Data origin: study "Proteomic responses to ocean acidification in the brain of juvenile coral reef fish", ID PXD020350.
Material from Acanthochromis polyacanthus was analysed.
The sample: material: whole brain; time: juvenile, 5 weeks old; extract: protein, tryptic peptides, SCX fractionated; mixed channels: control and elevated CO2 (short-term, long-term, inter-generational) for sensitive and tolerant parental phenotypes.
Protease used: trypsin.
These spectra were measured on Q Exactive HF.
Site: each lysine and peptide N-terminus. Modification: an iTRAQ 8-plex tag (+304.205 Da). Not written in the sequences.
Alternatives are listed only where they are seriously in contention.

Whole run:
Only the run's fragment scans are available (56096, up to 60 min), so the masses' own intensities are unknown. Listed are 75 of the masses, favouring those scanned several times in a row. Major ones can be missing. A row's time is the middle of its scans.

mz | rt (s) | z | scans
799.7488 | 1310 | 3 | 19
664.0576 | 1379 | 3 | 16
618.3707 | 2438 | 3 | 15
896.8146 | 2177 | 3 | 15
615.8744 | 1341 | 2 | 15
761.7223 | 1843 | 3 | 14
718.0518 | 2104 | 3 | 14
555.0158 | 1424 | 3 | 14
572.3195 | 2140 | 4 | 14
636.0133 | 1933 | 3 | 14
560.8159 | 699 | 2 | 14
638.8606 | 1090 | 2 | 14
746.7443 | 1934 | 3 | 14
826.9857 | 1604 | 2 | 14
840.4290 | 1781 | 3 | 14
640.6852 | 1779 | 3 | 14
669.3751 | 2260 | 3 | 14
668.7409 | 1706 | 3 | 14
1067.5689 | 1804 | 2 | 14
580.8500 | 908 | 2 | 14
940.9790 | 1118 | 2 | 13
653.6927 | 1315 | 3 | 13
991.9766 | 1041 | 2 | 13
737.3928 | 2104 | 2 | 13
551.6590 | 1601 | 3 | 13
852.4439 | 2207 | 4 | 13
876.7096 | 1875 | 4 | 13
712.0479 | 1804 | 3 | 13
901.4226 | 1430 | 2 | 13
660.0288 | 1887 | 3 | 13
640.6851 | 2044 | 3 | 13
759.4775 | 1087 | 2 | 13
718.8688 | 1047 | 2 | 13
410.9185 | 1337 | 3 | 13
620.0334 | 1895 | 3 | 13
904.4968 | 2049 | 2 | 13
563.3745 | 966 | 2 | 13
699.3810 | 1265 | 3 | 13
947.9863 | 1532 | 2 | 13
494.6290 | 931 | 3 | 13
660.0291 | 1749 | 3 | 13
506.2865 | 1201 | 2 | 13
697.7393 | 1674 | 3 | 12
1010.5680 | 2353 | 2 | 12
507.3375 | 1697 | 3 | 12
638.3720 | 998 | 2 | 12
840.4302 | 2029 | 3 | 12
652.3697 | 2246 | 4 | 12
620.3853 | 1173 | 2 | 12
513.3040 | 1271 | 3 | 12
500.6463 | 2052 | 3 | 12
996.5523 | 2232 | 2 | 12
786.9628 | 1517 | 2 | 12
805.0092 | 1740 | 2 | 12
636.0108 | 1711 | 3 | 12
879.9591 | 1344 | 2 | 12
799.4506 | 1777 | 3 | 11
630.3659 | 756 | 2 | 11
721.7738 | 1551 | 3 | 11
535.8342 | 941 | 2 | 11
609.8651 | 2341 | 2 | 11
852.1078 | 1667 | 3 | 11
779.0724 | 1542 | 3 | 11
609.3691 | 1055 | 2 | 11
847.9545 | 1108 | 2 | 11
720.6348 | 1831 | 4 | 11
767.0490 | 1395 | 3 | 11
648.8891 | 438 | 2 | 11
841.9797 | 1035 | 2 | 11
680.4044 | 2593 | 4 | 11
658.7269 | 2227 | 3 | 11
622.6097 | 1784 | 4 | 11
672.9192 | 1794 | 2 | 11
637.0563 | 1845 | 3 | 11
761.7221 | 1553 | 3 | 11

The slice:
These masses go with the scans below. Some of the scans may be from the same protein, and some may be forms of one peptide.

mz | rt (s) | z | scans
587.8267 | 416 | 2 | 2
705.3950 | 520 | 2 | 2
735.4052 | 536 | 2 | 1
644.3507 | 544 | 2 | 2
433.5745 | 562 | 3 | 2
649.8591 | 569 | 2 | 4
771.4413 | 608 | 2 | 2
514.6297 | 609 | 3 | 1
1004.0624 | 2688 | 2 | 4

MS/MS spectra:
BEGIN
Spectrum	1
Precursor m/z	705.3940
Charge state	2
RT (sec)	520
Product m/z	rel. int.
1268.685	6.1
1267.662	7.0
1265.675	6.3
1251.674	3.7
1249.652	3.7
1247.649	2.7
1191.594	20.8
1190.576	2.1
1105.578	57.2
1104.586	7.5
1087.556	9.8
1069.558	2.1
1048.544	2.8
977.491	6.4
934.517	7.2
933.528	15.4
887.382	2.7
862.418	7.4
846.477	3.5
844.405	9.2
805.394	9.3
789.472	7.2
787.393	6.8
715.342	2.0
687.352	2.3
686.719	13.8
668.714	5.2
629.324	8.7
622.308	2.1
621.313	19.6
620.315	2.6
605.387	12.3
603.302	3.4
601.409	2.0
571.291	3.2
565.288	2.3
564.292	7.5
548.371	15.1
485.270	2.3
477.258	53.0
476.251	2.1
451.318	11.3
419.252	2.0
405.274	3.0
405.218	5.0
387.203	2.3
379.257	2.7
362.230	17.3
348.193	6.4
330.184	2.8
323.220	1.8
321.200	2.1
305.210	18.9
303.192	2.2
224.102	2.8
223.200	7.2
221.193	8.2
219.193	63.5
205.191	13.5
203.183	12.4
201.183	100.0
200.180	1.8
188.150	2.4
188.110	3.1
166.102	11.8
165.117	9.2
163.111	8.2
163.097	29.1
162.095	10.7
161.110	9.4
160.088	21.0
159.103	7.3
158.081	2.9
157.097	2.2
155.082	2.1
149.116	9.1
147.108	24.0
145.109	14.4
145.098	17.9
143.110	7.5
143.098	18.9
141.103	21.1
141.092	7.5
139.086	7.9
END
Peak assignments: 451.318 = y1 +K | 548.371 = y2 +P | 605.387 = y3 +G | 789.472 = y5 +PS | 933.528 = y7 +SG | 1048.544 = y8 +D | 362.230 = b1 +G | 477.258 = b2 +D | 564.292 = b3 +S | 621.313 = b4 +G | 805.394 = b6 +PS | 862.418 = b7 +G | 603.302 = b4-H2O | 787.393 = b6-H2O | 844.405 = b7-H2O | 305.210 = intact tag
First choice: GDSGPSGPK
Match confidence: very strong
From: Collagen, type I, alpha 1b (A0A3Q1ERK6)

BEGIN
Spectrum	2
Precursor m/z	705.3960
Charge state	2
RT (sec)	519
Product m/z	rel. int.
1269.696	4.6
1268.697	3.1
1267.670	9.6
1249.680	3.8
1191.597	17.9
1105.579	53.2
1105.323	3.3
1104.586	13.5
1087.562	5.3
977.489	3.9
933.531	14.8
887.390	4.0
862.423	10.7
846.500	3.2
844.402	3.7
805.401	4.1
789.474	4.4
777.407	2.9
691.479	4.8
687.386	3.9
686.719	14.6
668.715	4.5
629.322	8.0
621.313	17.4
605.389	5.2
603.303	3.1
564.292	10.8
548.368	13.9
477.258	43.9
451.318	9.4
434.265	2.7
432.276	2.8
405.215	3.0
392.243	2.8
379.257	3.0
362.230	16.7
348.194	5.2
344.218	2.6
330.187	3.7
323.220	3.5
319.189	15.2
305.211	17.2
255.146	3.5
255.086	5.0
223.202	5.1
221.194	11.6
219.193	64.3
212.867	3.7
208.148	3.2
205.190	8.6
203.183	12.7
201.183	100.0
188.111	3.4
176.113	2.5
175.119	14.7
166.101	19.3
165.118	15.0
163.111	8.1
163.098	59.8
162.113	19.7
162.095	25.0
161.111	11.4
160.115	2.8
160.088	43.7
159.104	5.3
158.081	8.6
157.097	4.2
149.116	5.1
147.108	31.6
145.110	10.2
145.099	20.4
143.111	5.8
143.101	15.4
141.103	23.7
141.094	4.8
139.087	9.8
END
Same precursor as scan 1 and at about the same time. The peaks in common include scan 1's b4, b6, b7, y1, y2, y3, y5 and y7.
Peak assignments: 451.318 = y1 +K | 548.368 = y2 +P | 605.389 = y3 +G | 789.474 = y5 +PS | 846.500 = y6 +G | 933.531 = y7 +S | 362.230 = b1 +G | 477.258 = b2 +D | 564.292 = b3 +S | 621.313 = b4 +G | 805.401 = b6 +PS | 862.423 = b7 +G | 603.303 = b4-H2O | 844.402 = b7-H2O | 777.407 = a6 | 305.211 = intact tag
First choice: GDSGPSGPK
Match confidence: very strong
From: Collagen, type I, alpha 1b (A0A3Q1ERK6)

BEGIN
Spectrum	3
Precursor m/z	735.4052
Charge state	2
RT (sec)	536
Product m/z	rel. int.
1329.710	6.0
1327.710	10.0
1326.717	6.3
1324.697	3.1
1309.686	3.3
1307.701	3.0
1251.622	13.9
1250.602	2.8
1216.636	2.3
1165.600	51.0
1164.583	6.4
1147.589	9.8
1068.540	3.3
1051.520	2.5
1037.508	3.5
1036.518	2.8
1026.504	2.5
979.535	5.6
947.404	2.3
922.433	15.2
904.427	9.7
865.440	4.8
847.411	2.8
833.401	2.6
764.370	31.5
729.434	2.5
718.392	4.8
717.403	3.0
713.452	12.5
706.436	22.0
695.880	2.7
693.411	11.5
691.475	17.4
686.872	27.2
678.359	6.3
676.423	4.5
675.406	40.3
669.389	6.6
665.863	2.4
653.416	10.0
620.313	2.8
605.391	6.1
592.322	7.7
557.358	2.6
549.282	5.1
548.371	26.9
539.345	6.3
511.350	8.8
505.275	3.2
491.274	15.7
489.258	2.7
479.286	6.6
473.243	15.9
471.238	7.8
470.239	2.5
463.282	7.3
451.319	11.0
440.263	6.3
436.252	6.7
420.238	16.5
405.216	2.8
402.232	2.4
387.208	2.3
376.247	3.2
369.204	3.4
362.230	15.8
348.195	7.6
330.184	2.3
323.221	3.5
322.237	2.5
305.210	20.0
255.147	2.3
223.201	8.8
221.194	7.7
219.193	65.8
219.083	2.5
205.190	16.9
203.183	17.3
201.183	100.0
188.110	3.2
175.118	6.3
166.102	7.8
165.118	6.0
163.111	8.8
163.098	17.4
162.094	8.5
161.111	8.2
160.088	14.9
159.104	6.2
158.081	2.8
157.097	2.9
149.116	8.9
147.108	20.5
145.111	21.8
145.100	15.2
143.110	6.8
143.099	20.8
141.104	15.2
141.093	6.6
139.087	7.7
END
Peak assignments: 451.319 = y1 +K | 548.371 = y2 +P | 605.391 = y3 +G | 706.436 = y4 +T | 979.535 = y7 +TGD | 362.230 = b1 +G | 491.274 = b2 +E | 592.322 = b3 +T | 764.370 = b5 +GD | 922.433 = b7 +TG | 402.232 = y5-H2O²⁺ | 847.411 = b6-H2O | 904.427 = b7-H2O | 463.282 = a2 | 305.210 = intact tag
First choice: GETGDTGPK
Match confidence: strong
From: Collagen, type I, alpha 1b (A0A3Q1ERK6)

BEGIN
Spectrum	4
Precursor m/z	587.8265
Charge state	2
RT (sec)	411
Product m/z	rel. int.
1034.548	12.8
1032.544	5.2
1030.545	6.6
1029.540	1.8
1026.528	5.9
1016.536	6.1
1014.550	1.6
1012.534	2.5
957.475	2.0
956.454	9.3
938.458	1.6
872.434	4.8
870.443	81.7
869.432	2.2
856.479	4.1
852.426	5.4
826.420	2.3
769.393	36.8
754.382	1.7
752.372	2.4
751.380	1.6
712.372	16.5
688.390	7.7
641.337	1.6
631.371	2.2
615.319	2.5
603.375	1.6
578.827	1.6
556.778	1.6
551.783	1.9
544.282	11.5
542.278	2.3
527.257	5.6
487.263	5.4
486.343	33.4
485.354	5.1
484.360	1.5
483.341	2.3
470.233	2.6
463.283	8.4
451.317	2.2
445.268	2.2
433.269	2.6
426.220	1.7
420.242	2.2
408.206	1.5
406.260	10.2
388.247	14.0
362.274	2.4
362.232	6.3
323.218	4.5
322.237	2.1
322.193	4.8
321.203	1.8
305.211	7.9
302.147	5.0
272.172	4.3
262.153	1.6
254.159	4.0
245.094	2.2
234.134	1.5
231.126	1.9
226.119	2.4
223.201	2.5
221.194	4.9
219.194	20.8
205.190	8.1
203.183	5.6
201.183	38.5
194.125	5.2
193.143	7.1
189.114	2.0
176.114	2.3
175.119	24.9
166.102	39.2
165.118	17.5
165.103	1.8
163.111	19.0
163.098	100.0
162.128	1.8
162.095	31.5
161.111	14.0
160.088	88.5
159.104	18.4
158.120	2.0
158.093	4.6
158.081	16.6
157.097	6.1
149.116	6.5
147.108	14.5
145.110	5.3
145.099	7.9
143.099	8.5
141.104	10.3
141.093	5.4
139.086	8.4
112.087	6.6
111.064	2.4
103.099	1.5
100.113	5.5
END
Peak assignments: 175.119 = y1 +R | 262.153 = y2 +S | 487.263 = y5 +PAG | 544.282 = y6 +G | 615.319 = y7 +A | 712.372 = y8 +P | 769.393 = y9 +G | 406.260 = b1 +T | 463.283 = b2 +G | 631.371 = b4 +PA | 688.390 = b5 +G | 856.479 = b7 +PA | 158.093 = y1-NH3 | 302.147 = y3-NH3 | 470.233 = y5-NH3 | 527.257 = y6-NH3 | 751.380 = y9-H2O | 752.372 = y9-NH3 | 445.268 = b2-H2O | 603.375 = a4 | 578.827 = precursor-H2O²⁺ | 112.087 = immonium R-NH3 | 305.211 = intact tag
First choice: TGPAGPAGSR
Match confidence: very strong
From: Collagen, type I, alpha 1b (A0A3Q1ERK6)

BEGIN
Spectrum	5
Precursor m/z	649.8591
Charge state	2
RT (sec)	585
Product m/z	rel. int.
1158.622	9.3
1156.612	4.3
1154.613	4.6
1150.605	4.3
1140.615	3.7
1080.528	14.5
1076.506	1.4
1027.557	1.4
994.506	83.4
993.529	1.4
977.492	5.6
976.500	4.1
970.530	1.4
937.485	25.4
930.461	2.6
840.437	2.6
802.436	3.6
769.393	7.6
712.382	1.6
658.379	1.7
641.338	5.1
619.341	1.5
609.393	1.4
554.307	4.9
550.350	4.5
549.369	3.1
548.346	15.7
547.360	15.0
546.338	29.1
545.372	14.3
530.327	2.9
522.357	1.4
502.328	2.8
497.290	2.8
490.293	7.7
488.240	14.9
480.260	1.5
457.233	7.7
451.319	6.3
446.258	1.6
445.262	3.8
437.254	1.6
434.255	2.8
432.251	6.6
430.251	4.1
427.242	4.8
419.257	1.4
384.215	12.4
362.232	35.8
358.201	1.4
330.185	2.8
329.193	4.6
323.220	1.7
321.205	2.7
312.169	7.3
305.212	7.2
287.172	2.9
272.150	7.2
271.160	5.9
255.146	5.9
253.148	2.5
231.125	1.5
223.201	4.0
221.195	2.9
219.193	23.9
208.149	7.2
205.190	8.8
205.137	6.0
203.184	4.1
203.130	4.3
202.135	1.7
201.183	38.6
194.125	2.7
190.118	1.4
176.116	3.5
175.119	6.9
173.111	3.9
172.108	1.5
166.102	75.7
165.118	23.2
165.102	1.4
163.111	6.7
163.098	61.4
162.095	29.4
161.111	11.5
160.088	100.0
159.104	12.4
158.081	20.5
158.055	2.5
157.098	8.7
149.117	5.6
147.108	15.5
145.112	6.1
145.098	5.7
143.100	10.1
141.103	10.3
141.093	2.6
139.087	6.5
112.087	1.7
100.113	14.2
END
Peak assignments: 175.119 = y1 +R | 329.193 = y3 +GP | 497.290 = y5 +PA | 554.307 = y6 +G | 641.338 = y7 +S | 712.382 = y8 +A | 769.393 = y9 +G | 840.437 = y10 +A | 937.485 = y11 +P | 362.232 = b1 +G | 530.327 = b3 +PA | 658.379 = b5 +GA | 802.436 = b7 +SG | 970.530 = b9 +PA | 1027.557 = b10 +G | 255.146 = y2-NH3 | 312.169 = y3-NH3 | 480.260 = y5-NH3 | 502.328 = a3 | 112.087 = immonium R-NH3 | 305.212 = intact tag
First choice: GPAGASGPAGPR
Match confidence: strong
From: Collagen, type I, alpha 1b (A0A3Q1ERK6)

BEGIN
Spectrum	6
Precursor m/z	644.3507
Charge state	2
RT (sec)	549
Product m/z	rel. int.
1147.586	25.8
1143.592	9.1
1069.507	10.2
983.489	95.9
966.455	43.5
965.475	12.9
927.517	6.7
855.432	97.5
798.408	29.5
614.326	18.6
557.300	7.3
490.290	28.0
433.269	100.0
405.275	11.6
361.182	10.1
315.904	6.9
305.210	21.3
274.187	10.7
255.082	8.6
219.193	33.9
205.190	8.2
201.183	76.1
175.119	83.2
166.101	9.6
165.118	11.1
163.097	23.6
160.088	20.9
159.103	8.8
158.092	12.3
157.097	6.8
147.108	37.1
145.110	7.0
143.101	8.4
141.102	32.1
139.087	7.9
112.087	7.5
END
Peak assignments: 175.119 = y1 +R | 361.182 = y3 +GE | 557.300 = y5 +PV | 614.326 = y6 +G | 798.408 = y8 +PS | 855.432 = y9 +G | 433.269 = b1 +Q | 490.290 = b2 +G | 927.517 = b7 | 158.092 = y1-NH3 | 405.275 = a1 | 157.097 = int(VG) | 112.087 = immonium R-NH3 | 305.210 = intact tag
First choice: QGPSGPVGER
Match confidence: very strong
From: Collagen, type I, alpha 1b (A0A3Q1ERK6)

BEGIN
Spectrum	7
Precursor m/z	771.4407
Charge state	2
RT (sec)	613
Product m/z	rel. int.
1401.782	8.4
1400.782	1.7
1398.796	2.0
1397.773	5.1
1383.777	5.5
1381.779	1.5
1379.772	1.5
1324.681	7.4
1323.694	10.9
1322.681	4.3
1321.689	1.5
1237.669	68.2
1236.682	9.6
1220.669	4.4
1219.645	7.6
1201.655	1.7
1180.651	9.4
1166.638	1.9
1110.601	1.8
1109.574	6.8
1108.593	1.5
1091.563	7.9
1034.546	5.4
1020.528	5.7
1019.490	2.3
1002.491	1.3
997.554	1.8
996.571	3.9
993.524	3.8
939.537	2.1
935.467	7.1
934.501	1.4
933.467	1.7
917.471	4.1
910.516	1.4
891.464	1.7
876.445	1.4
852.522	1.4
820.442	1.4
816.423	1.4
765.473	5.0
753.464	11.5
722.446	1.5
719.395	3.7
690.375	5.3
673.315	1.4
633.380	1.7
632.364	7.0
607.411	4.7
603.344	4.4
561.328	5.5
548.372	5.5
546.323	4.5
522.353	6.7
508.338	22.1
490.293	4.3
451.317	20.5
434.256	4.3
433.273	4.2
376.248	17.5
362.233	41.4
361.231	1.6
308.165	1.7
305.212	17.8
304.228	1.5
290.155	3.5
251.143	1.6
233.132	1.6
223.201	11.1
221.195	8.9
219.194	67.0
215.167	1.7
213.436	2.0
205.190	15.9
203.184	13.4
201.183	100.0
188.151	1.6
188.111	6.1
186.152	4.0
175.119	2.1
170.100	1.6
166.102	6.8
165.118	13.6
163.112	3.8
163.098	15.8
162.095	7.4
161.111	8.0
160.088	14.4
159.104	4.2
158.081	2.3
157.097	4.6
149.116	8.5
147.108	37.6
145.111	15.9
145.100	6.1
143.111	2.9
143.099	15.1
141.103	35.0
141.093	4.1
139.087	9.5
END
Peak assignments: 451.317 = y1 +K | 508.338 = y2 +G | 607.411 = y3 +V | 765.473 = y5 +GT | 852.522 = y6 +S | 939.537 = y7 +S | 996.571 = y8 +G | 1180.651 = y10 +PS | 362.233 = b1 +G | 546.323 = b3 +PS | 603.344 = b4 +G | 690.375 = b5 +S | 935.467 = b8 +SGT | 1034.546 = b9 +V | 1091.563 = b10 +G | 816.423 = b7-H2O | 917.471 = b8-H2O | 305.212 = intact tag
First choice: GPSGSSGTVGK
Match confidence: very strong
From: Collagen, type I, alpha 1b (A0A3Q1ERK6)

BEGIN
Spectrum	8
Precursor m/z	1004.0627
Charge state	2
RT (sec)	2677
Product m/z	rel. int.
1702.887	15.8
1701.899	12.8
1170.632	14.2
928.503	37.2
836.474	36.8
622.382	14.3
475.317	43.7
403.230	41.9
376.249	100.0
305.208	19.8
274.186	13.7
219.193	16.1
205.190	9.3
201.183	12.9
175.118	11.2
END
Peak assignments: -
First choice: no reliable match

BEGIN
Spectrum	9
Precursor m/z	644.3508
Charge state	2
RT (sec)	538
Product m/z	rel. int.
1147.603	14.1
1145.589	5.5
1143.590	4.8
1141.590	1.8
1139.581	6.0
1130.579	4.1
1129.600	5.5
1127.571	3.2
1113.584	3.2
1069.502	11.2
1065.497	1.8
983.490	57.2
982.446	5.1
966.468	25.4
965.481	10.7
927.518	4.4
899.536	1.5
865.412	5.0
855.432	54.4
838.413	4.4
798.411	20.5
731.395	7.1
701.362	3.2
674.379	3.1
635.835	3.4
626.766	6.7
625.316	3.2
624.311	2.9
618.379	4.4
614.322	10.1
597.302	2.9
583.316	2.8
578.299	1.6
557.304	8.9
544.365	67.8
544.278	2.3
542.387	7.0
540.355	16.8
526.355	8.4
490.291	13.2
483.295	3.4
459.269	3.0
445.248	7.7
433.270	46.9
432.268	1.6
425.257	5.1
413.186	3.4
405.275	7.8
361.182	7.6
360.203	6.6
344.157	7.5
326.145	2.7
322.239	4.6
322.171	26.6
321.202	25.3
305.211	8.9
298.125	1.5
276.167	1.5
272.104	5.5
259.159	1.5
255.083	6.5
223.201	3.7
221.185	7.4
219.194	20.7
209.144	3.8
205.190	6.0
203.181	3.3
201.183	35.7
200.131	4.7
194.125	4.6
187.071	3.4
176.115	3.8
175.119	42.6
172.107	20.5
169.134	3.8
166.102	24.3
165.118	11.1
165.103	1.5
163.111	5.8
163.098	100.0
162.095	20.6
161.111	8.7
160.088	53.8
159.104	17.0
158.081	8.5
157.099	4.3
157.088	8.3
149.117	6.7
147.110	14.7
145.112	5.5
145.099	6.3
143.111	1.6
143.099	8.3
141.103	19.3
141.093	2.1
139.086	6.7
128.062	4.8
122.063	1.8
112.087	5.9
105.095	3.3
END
The same precursor as scan 6 and at about the same time. Shared peaks include scan 6's b2, b7, y1, y3, y5, y6, y8 and y9.
Peak assignments: 175.119 = y1 +R | 361.182 = y3 +GE | 557.304 = y5 +PV | 614.322 = y6 +G | 701.362 = y7 +S | 798.411 = y8 +P | 855.432 = y9 +G | 433.270 = b1 +Q | 490.291 = b2 +G | 674.379 = b4 +PS | 731.395 = b5 +G | 927.518 = b7 +PV | 1113.584 = b9 +GE | 344.157 = y3-NH3 | 597.302 = y6-NH3 | 838.413 = y9-NH3 | 405.275 = a1 | 635.835 = precursor-NH3²⁺ | 112.087 = immonium R-NH3 | 305.211 = intact tag
First choice: QGPSGPVGER
Match confidence: very strong
From: Collagen, type I, alpha 1b (A0A3Q1ERK6)

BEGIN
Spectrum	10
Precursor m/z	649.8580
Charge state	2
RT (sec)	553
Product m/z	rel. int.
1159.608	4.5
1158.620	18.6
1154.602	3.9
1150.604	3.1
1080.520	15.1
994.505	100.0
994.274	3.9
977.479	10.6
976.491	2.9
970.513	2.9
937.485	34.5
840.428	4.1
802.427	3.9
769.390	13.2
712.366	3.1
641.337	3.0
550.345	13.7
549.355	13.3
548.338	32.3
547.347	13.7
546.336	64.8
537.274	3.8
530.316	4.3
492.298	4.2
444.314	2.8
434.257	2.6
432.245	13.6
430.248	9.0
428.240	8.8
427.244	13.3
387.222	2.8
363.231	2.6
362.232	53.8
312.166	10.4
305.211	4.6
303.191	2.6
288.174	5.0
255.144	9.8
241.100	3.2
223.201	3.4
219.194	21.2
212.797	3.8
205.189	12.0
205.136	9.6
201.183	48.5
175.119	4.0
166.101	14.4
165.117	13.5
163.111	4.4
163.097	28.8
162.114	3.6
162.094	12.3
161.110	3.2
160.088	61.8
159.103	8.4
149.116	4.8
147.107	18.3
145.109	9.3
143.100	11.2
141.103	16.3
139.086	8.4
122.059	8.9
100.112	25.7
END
Same precursor as scan 5. Recurring here: scan 5's b7, b9, y1, y7, y8, y9, y10 and y11.
Peak assignments: 175.119 = y1 +R | 641.337 = y7 | 712.366 = y8 +A | 769.390 = y9 +G | 840.428 = y10 +A | 937.485 = y11 +P | 362.232 = b1 +G | 530.316 = b3 +PA | 802.427 = b7 | 970.513 = b9 +PA | 255.144 = y2-NH3 | 312.166 = y3-NH3 | 537.274 = y6-NH3 | 305.211 = intact tag
First choice: GPAGASGPAGPR
Match confidence: very strong
From: Collagen, type I, alpha 1b (A0A3Q1ERK6)

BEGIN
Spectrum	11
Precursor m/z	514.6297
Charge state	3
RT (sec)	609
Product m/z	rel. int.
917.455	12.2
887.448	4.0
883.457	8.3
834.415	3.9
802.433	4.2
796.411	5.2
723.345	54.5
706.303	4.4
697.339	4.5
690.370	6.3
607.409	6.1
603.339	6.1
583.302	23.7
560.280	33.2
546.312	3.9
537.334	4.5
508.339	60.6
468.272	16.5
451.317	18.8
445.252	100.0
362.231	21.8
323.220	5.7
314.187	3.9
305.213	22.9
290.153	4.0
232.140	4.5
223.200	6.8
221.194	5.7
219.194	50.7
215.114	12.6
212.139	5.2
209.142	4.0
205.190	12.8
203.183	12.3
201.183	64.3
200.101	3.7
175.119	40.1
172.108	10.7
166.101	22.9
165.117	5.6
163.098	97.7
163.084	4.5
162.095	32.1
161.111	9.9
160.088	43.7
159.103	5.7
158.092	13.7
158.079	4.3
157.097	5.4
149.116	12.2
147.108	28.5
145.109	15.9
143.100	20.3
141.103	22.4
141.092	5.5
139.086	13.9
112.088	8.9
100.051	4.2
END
Same neutral mass as scan 7, at another charge and at about the same time. Recurring here: scan 7's b1, b3, b4, b5, y1, y2 and y3.
Peak assignments: 451.317 = y1 +K | 508.339 = y2 +G | 607.409 = y3 +V | 362.231 = b1 +G | 546.312 = b3 +PS | 603.339 = b4 +G | 690.370 = b5 +S | 834.415 = b7 +SG | 917.455 = b8-H2O | 305.213 = intact tag
First choice: GPSGSSGTVGK
Match confidence: strong
From: Collagen, type I, alpha 1b (A0A3Q1ERK6)

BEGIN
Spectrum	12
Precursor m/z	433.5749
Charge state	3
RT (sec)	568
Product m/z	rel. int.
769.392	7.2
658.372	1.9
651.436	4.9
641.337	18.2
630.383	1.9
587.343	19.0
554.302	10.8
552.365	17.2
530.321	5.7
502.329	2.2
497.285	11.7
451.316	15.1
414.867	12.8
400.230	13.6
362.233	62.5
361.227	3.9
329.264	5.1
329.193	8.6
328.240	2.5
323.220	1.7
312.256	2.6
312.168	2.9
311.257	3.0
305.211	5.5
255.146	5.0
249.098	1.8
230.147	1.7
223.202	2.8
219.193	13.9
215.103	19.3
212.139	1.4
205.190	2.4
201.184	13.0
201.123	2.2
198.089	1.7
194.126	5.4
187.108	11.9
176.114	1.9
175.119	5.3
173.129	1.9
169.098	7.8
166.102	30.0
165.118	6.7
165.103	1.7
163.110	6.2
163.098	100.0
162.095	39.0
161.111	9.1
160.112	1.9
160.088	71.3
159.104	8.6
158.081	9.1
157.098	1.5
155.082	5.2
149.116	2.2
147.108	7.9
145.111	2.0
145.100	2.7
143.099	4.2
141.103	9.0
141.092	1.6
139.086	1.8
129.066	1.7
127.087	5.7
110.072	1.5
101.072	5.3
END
The same neutral mass as scan 5, at another charge and at about the same time. Shared peaks include that scan's b3, b5, y1, y3, y5, y6, y7 and y9.
Peak assignments: 175.119 = y1 +R | 329.193 = y3 +GP | 165.103 = y3²⁺ | 400.230 = y4 +A | 497.285 = y5 +P | 554.302 = y6 +G | 641.337 = y7 +S | 769.392 = y9 +GA | 362.233 = b1 +G | 530.321 = b3 +PA | 587.343 = b4 +G | 658.372 = b5 +A | 255.146 = y2-NH3 | 312.168 = y3-NH3 | 502.329 = a3 | 630.383 = a5 | 305.211 = intact tag
First choice: GPAGASGPAGPR
Match confidence: very strong
From: Collagen, type I, alpha 1b (A0A3Q1ERK6)

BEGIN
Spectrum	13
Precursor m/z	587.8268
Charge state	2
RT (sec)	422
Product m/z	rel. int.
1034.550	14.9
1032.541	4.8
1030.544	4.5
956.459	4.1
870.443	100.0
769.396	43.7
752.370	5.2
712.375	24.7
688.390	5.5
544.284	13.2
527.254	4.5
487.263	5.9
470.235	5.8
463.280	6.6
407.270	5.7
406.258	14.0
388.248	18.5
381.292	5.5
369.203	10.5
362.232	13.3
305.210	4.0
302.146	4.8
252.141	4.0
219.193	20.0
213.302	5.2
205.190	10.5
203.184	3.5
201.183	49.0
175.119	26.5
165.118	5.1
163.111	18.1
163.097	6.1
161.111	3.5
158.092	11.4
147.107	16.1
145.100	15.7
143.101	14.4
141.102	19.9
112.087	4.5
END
Same precursor as scan 4 and at about the same time. Recurring here: scan 4's b1, b2, b5, y1, y5, y6, y8 and y9.
Peak assignments: 175.119 = y1 +R | 487.263 = y5 | 544.284 = y6 +G | 712.375 = y8 +PA | 769.396 = y9 +G | 406.258 = b1 +T | 463.280 = b2 +G | 688.390 = b5 +PAG | 158.092 = y1-NH3 | 302.146 = y3-NH3 | 470.235 = y5-NH3 | 527.254 = y6-NH3 | 752.370 = y9-NH3 | 112.087 = immonium R-NH3 | 305.210 = intact tag
First choice: TGPAGPAGSR
Match confidence: very strong
From: Collagen, type I, alpha 1b (A0A3Q1ERK6)

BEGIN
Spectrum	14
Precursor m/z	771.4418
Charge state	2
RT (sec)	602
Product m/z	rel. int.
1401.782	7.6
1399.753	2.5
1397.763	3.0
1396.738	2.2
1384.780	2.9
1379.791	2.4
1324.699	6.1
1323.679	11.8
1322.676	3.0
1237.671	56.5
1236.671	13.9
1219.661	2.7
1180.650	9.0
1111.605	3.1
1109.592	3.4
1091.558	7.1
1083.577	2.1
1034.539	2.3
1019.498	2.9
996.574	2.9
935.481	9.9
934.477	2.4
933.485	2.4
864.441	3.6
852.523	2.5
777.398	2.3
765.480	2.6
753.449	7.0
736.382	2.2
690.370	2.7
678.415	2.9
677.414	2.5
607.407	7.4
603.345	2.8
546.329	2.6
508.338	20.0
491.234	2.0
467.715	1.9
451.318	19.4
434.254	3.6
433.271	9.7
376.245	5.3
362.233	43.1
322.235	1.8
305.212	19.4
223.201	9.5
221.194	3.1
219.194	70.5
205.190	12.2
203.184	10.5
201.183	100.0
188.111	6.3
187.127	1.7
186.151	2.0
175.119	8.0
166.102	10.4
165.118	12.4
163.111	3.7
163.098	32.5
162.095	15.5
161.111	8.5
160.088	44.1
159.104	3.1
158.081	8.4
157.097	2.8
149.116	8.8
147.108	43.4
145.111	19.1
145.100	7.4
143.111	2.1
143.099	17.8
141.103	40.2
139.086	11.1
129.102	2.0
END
The same neutral mass as scan 11, at another charge and at about the same time. Recurring here: scan 11's b1, b4, b5, y1, y2 and y3.
Peak assignments: 451.318 = y1 +K | 508.338 = y2 +G | 607.407 = y3 +V | 765.480 = y5 +GT | 852.523 = y6 +S | 996.574 = y8 +GS | 1083.577 = y9 +S | 1180.650 = y10 +P | 362.233 = b1 +G | 546.329 = b3 +PS | 603.345 = b4 +G | 690.370 = b5 +S | 777.398 = b6 +S | 935.481 = b8 +GT | 1034.539 = b9 +V | 1091.558 = b10 +G | 305.212 = intact tag
First choice: GPSGSSGTVGK
Match confidence: very strong
From: Collagen, type I, alpha 1b (A0A3Q1ERK6)

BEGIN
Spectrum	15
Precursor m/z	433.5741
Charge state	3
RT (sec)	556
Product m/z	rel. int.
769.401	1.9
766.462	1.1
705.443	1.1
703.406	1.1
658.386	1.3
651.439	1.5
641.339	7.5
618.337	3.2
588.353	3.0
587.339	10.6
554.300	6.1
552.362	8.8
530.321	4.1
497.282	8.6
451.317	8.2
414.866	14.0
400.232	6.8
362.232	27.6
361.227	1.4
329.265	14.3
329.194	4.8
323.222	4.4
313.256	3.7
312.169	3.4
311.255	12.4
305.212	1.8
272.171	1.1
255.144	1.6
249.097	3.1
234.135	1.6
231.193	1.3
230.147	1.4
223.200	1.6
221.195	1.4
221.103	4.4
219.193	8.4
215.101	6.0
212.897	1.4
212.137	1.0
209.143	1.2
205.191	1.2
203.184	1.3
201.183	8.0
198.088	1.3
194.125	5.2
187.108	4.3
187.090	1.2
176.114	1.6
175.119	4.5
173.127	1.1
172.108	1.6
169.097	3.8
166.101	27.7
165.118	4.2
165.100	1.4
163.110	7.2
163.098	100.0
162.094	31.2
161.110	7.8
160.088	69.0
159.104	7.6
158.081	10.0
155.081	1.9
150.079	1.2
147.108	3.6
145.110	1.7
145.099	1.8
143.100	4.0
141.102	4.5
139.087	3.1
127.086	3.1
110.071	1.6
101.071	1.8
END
Same neutral mass as scan 10, in a different charge state and at about the same time. Shared peaks include that scan's b1, b3, y1, y7 and y9.
Peak assignments: 175.119 = y1 +R | 272.171 = y2 +P | 329.194 = y3 +G | 165.100 = y3²⁺ | 400.232 = y4 +A | 497.282 = y5 +P | 554.300 = y6 +G | 641.339 = y7 +S | 769.401 = y9 +GA | 362.232 = b1 +G | 530.321 = b3 +PA | 587.339 = b4 +G | 658.386 = b5 +A | 255.144 = y2-NH3 | 312.169 = y3-NH3 | 305.212 = intact tag
First choice: GPAGASGPAGPR
Match confidence: very strong
From: Collagen, type I, alpha 1b (A0A3Q1ERK6)

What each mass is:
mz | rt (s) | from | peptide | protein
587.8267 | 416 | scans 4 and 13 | TGPAGPAGSR | Collagen, type I, alpha 1b (A0A3Q1ERK6)
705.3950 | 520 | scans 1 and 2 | GDSGPSGPK | Collagen, type I, alpha 1b (A0A3Q1ERK6)
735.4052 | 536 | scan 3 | GETGDTGPK | Collagen, type I, alpha 1b (A0A3Q1ERK6)
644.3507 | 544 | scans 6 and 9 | QGPSGPVGER | Collagen, type I, alpha 1b (A0A3Q1ERK6)
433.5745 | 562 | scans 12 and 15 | GPAGASGPAGPR | Collagen, type I, alpha 1b (A0A3Q1ERK6)
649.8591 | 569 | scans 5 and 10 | GPAGASGPAGPR | Collagen, type I, alpha 1b (A0A3Q1ERK6)
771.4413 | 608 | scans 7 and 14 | GPSGSSGTVGK | Collagen, type I, alpha 1b (A0A3Q1ERK6)
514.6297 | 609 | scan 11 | GPSGSSGTVGK | Collagen, type I, alpha 1b (A0A3Q1ERK6)
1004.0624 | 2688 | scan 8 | unassigned | -

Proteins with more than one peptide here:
- Scans 1, 2, 3, 4, 5, 6, 7, 9, 10, 11, 12, 13, 14 and 15: 6 peptides of Collagen, type I, alpha 1b (A0A3Q1ERK6). These scans cover residues 220-228, 491-500, 721-729, 879-888 and 1007-1029 of its 1335 residues.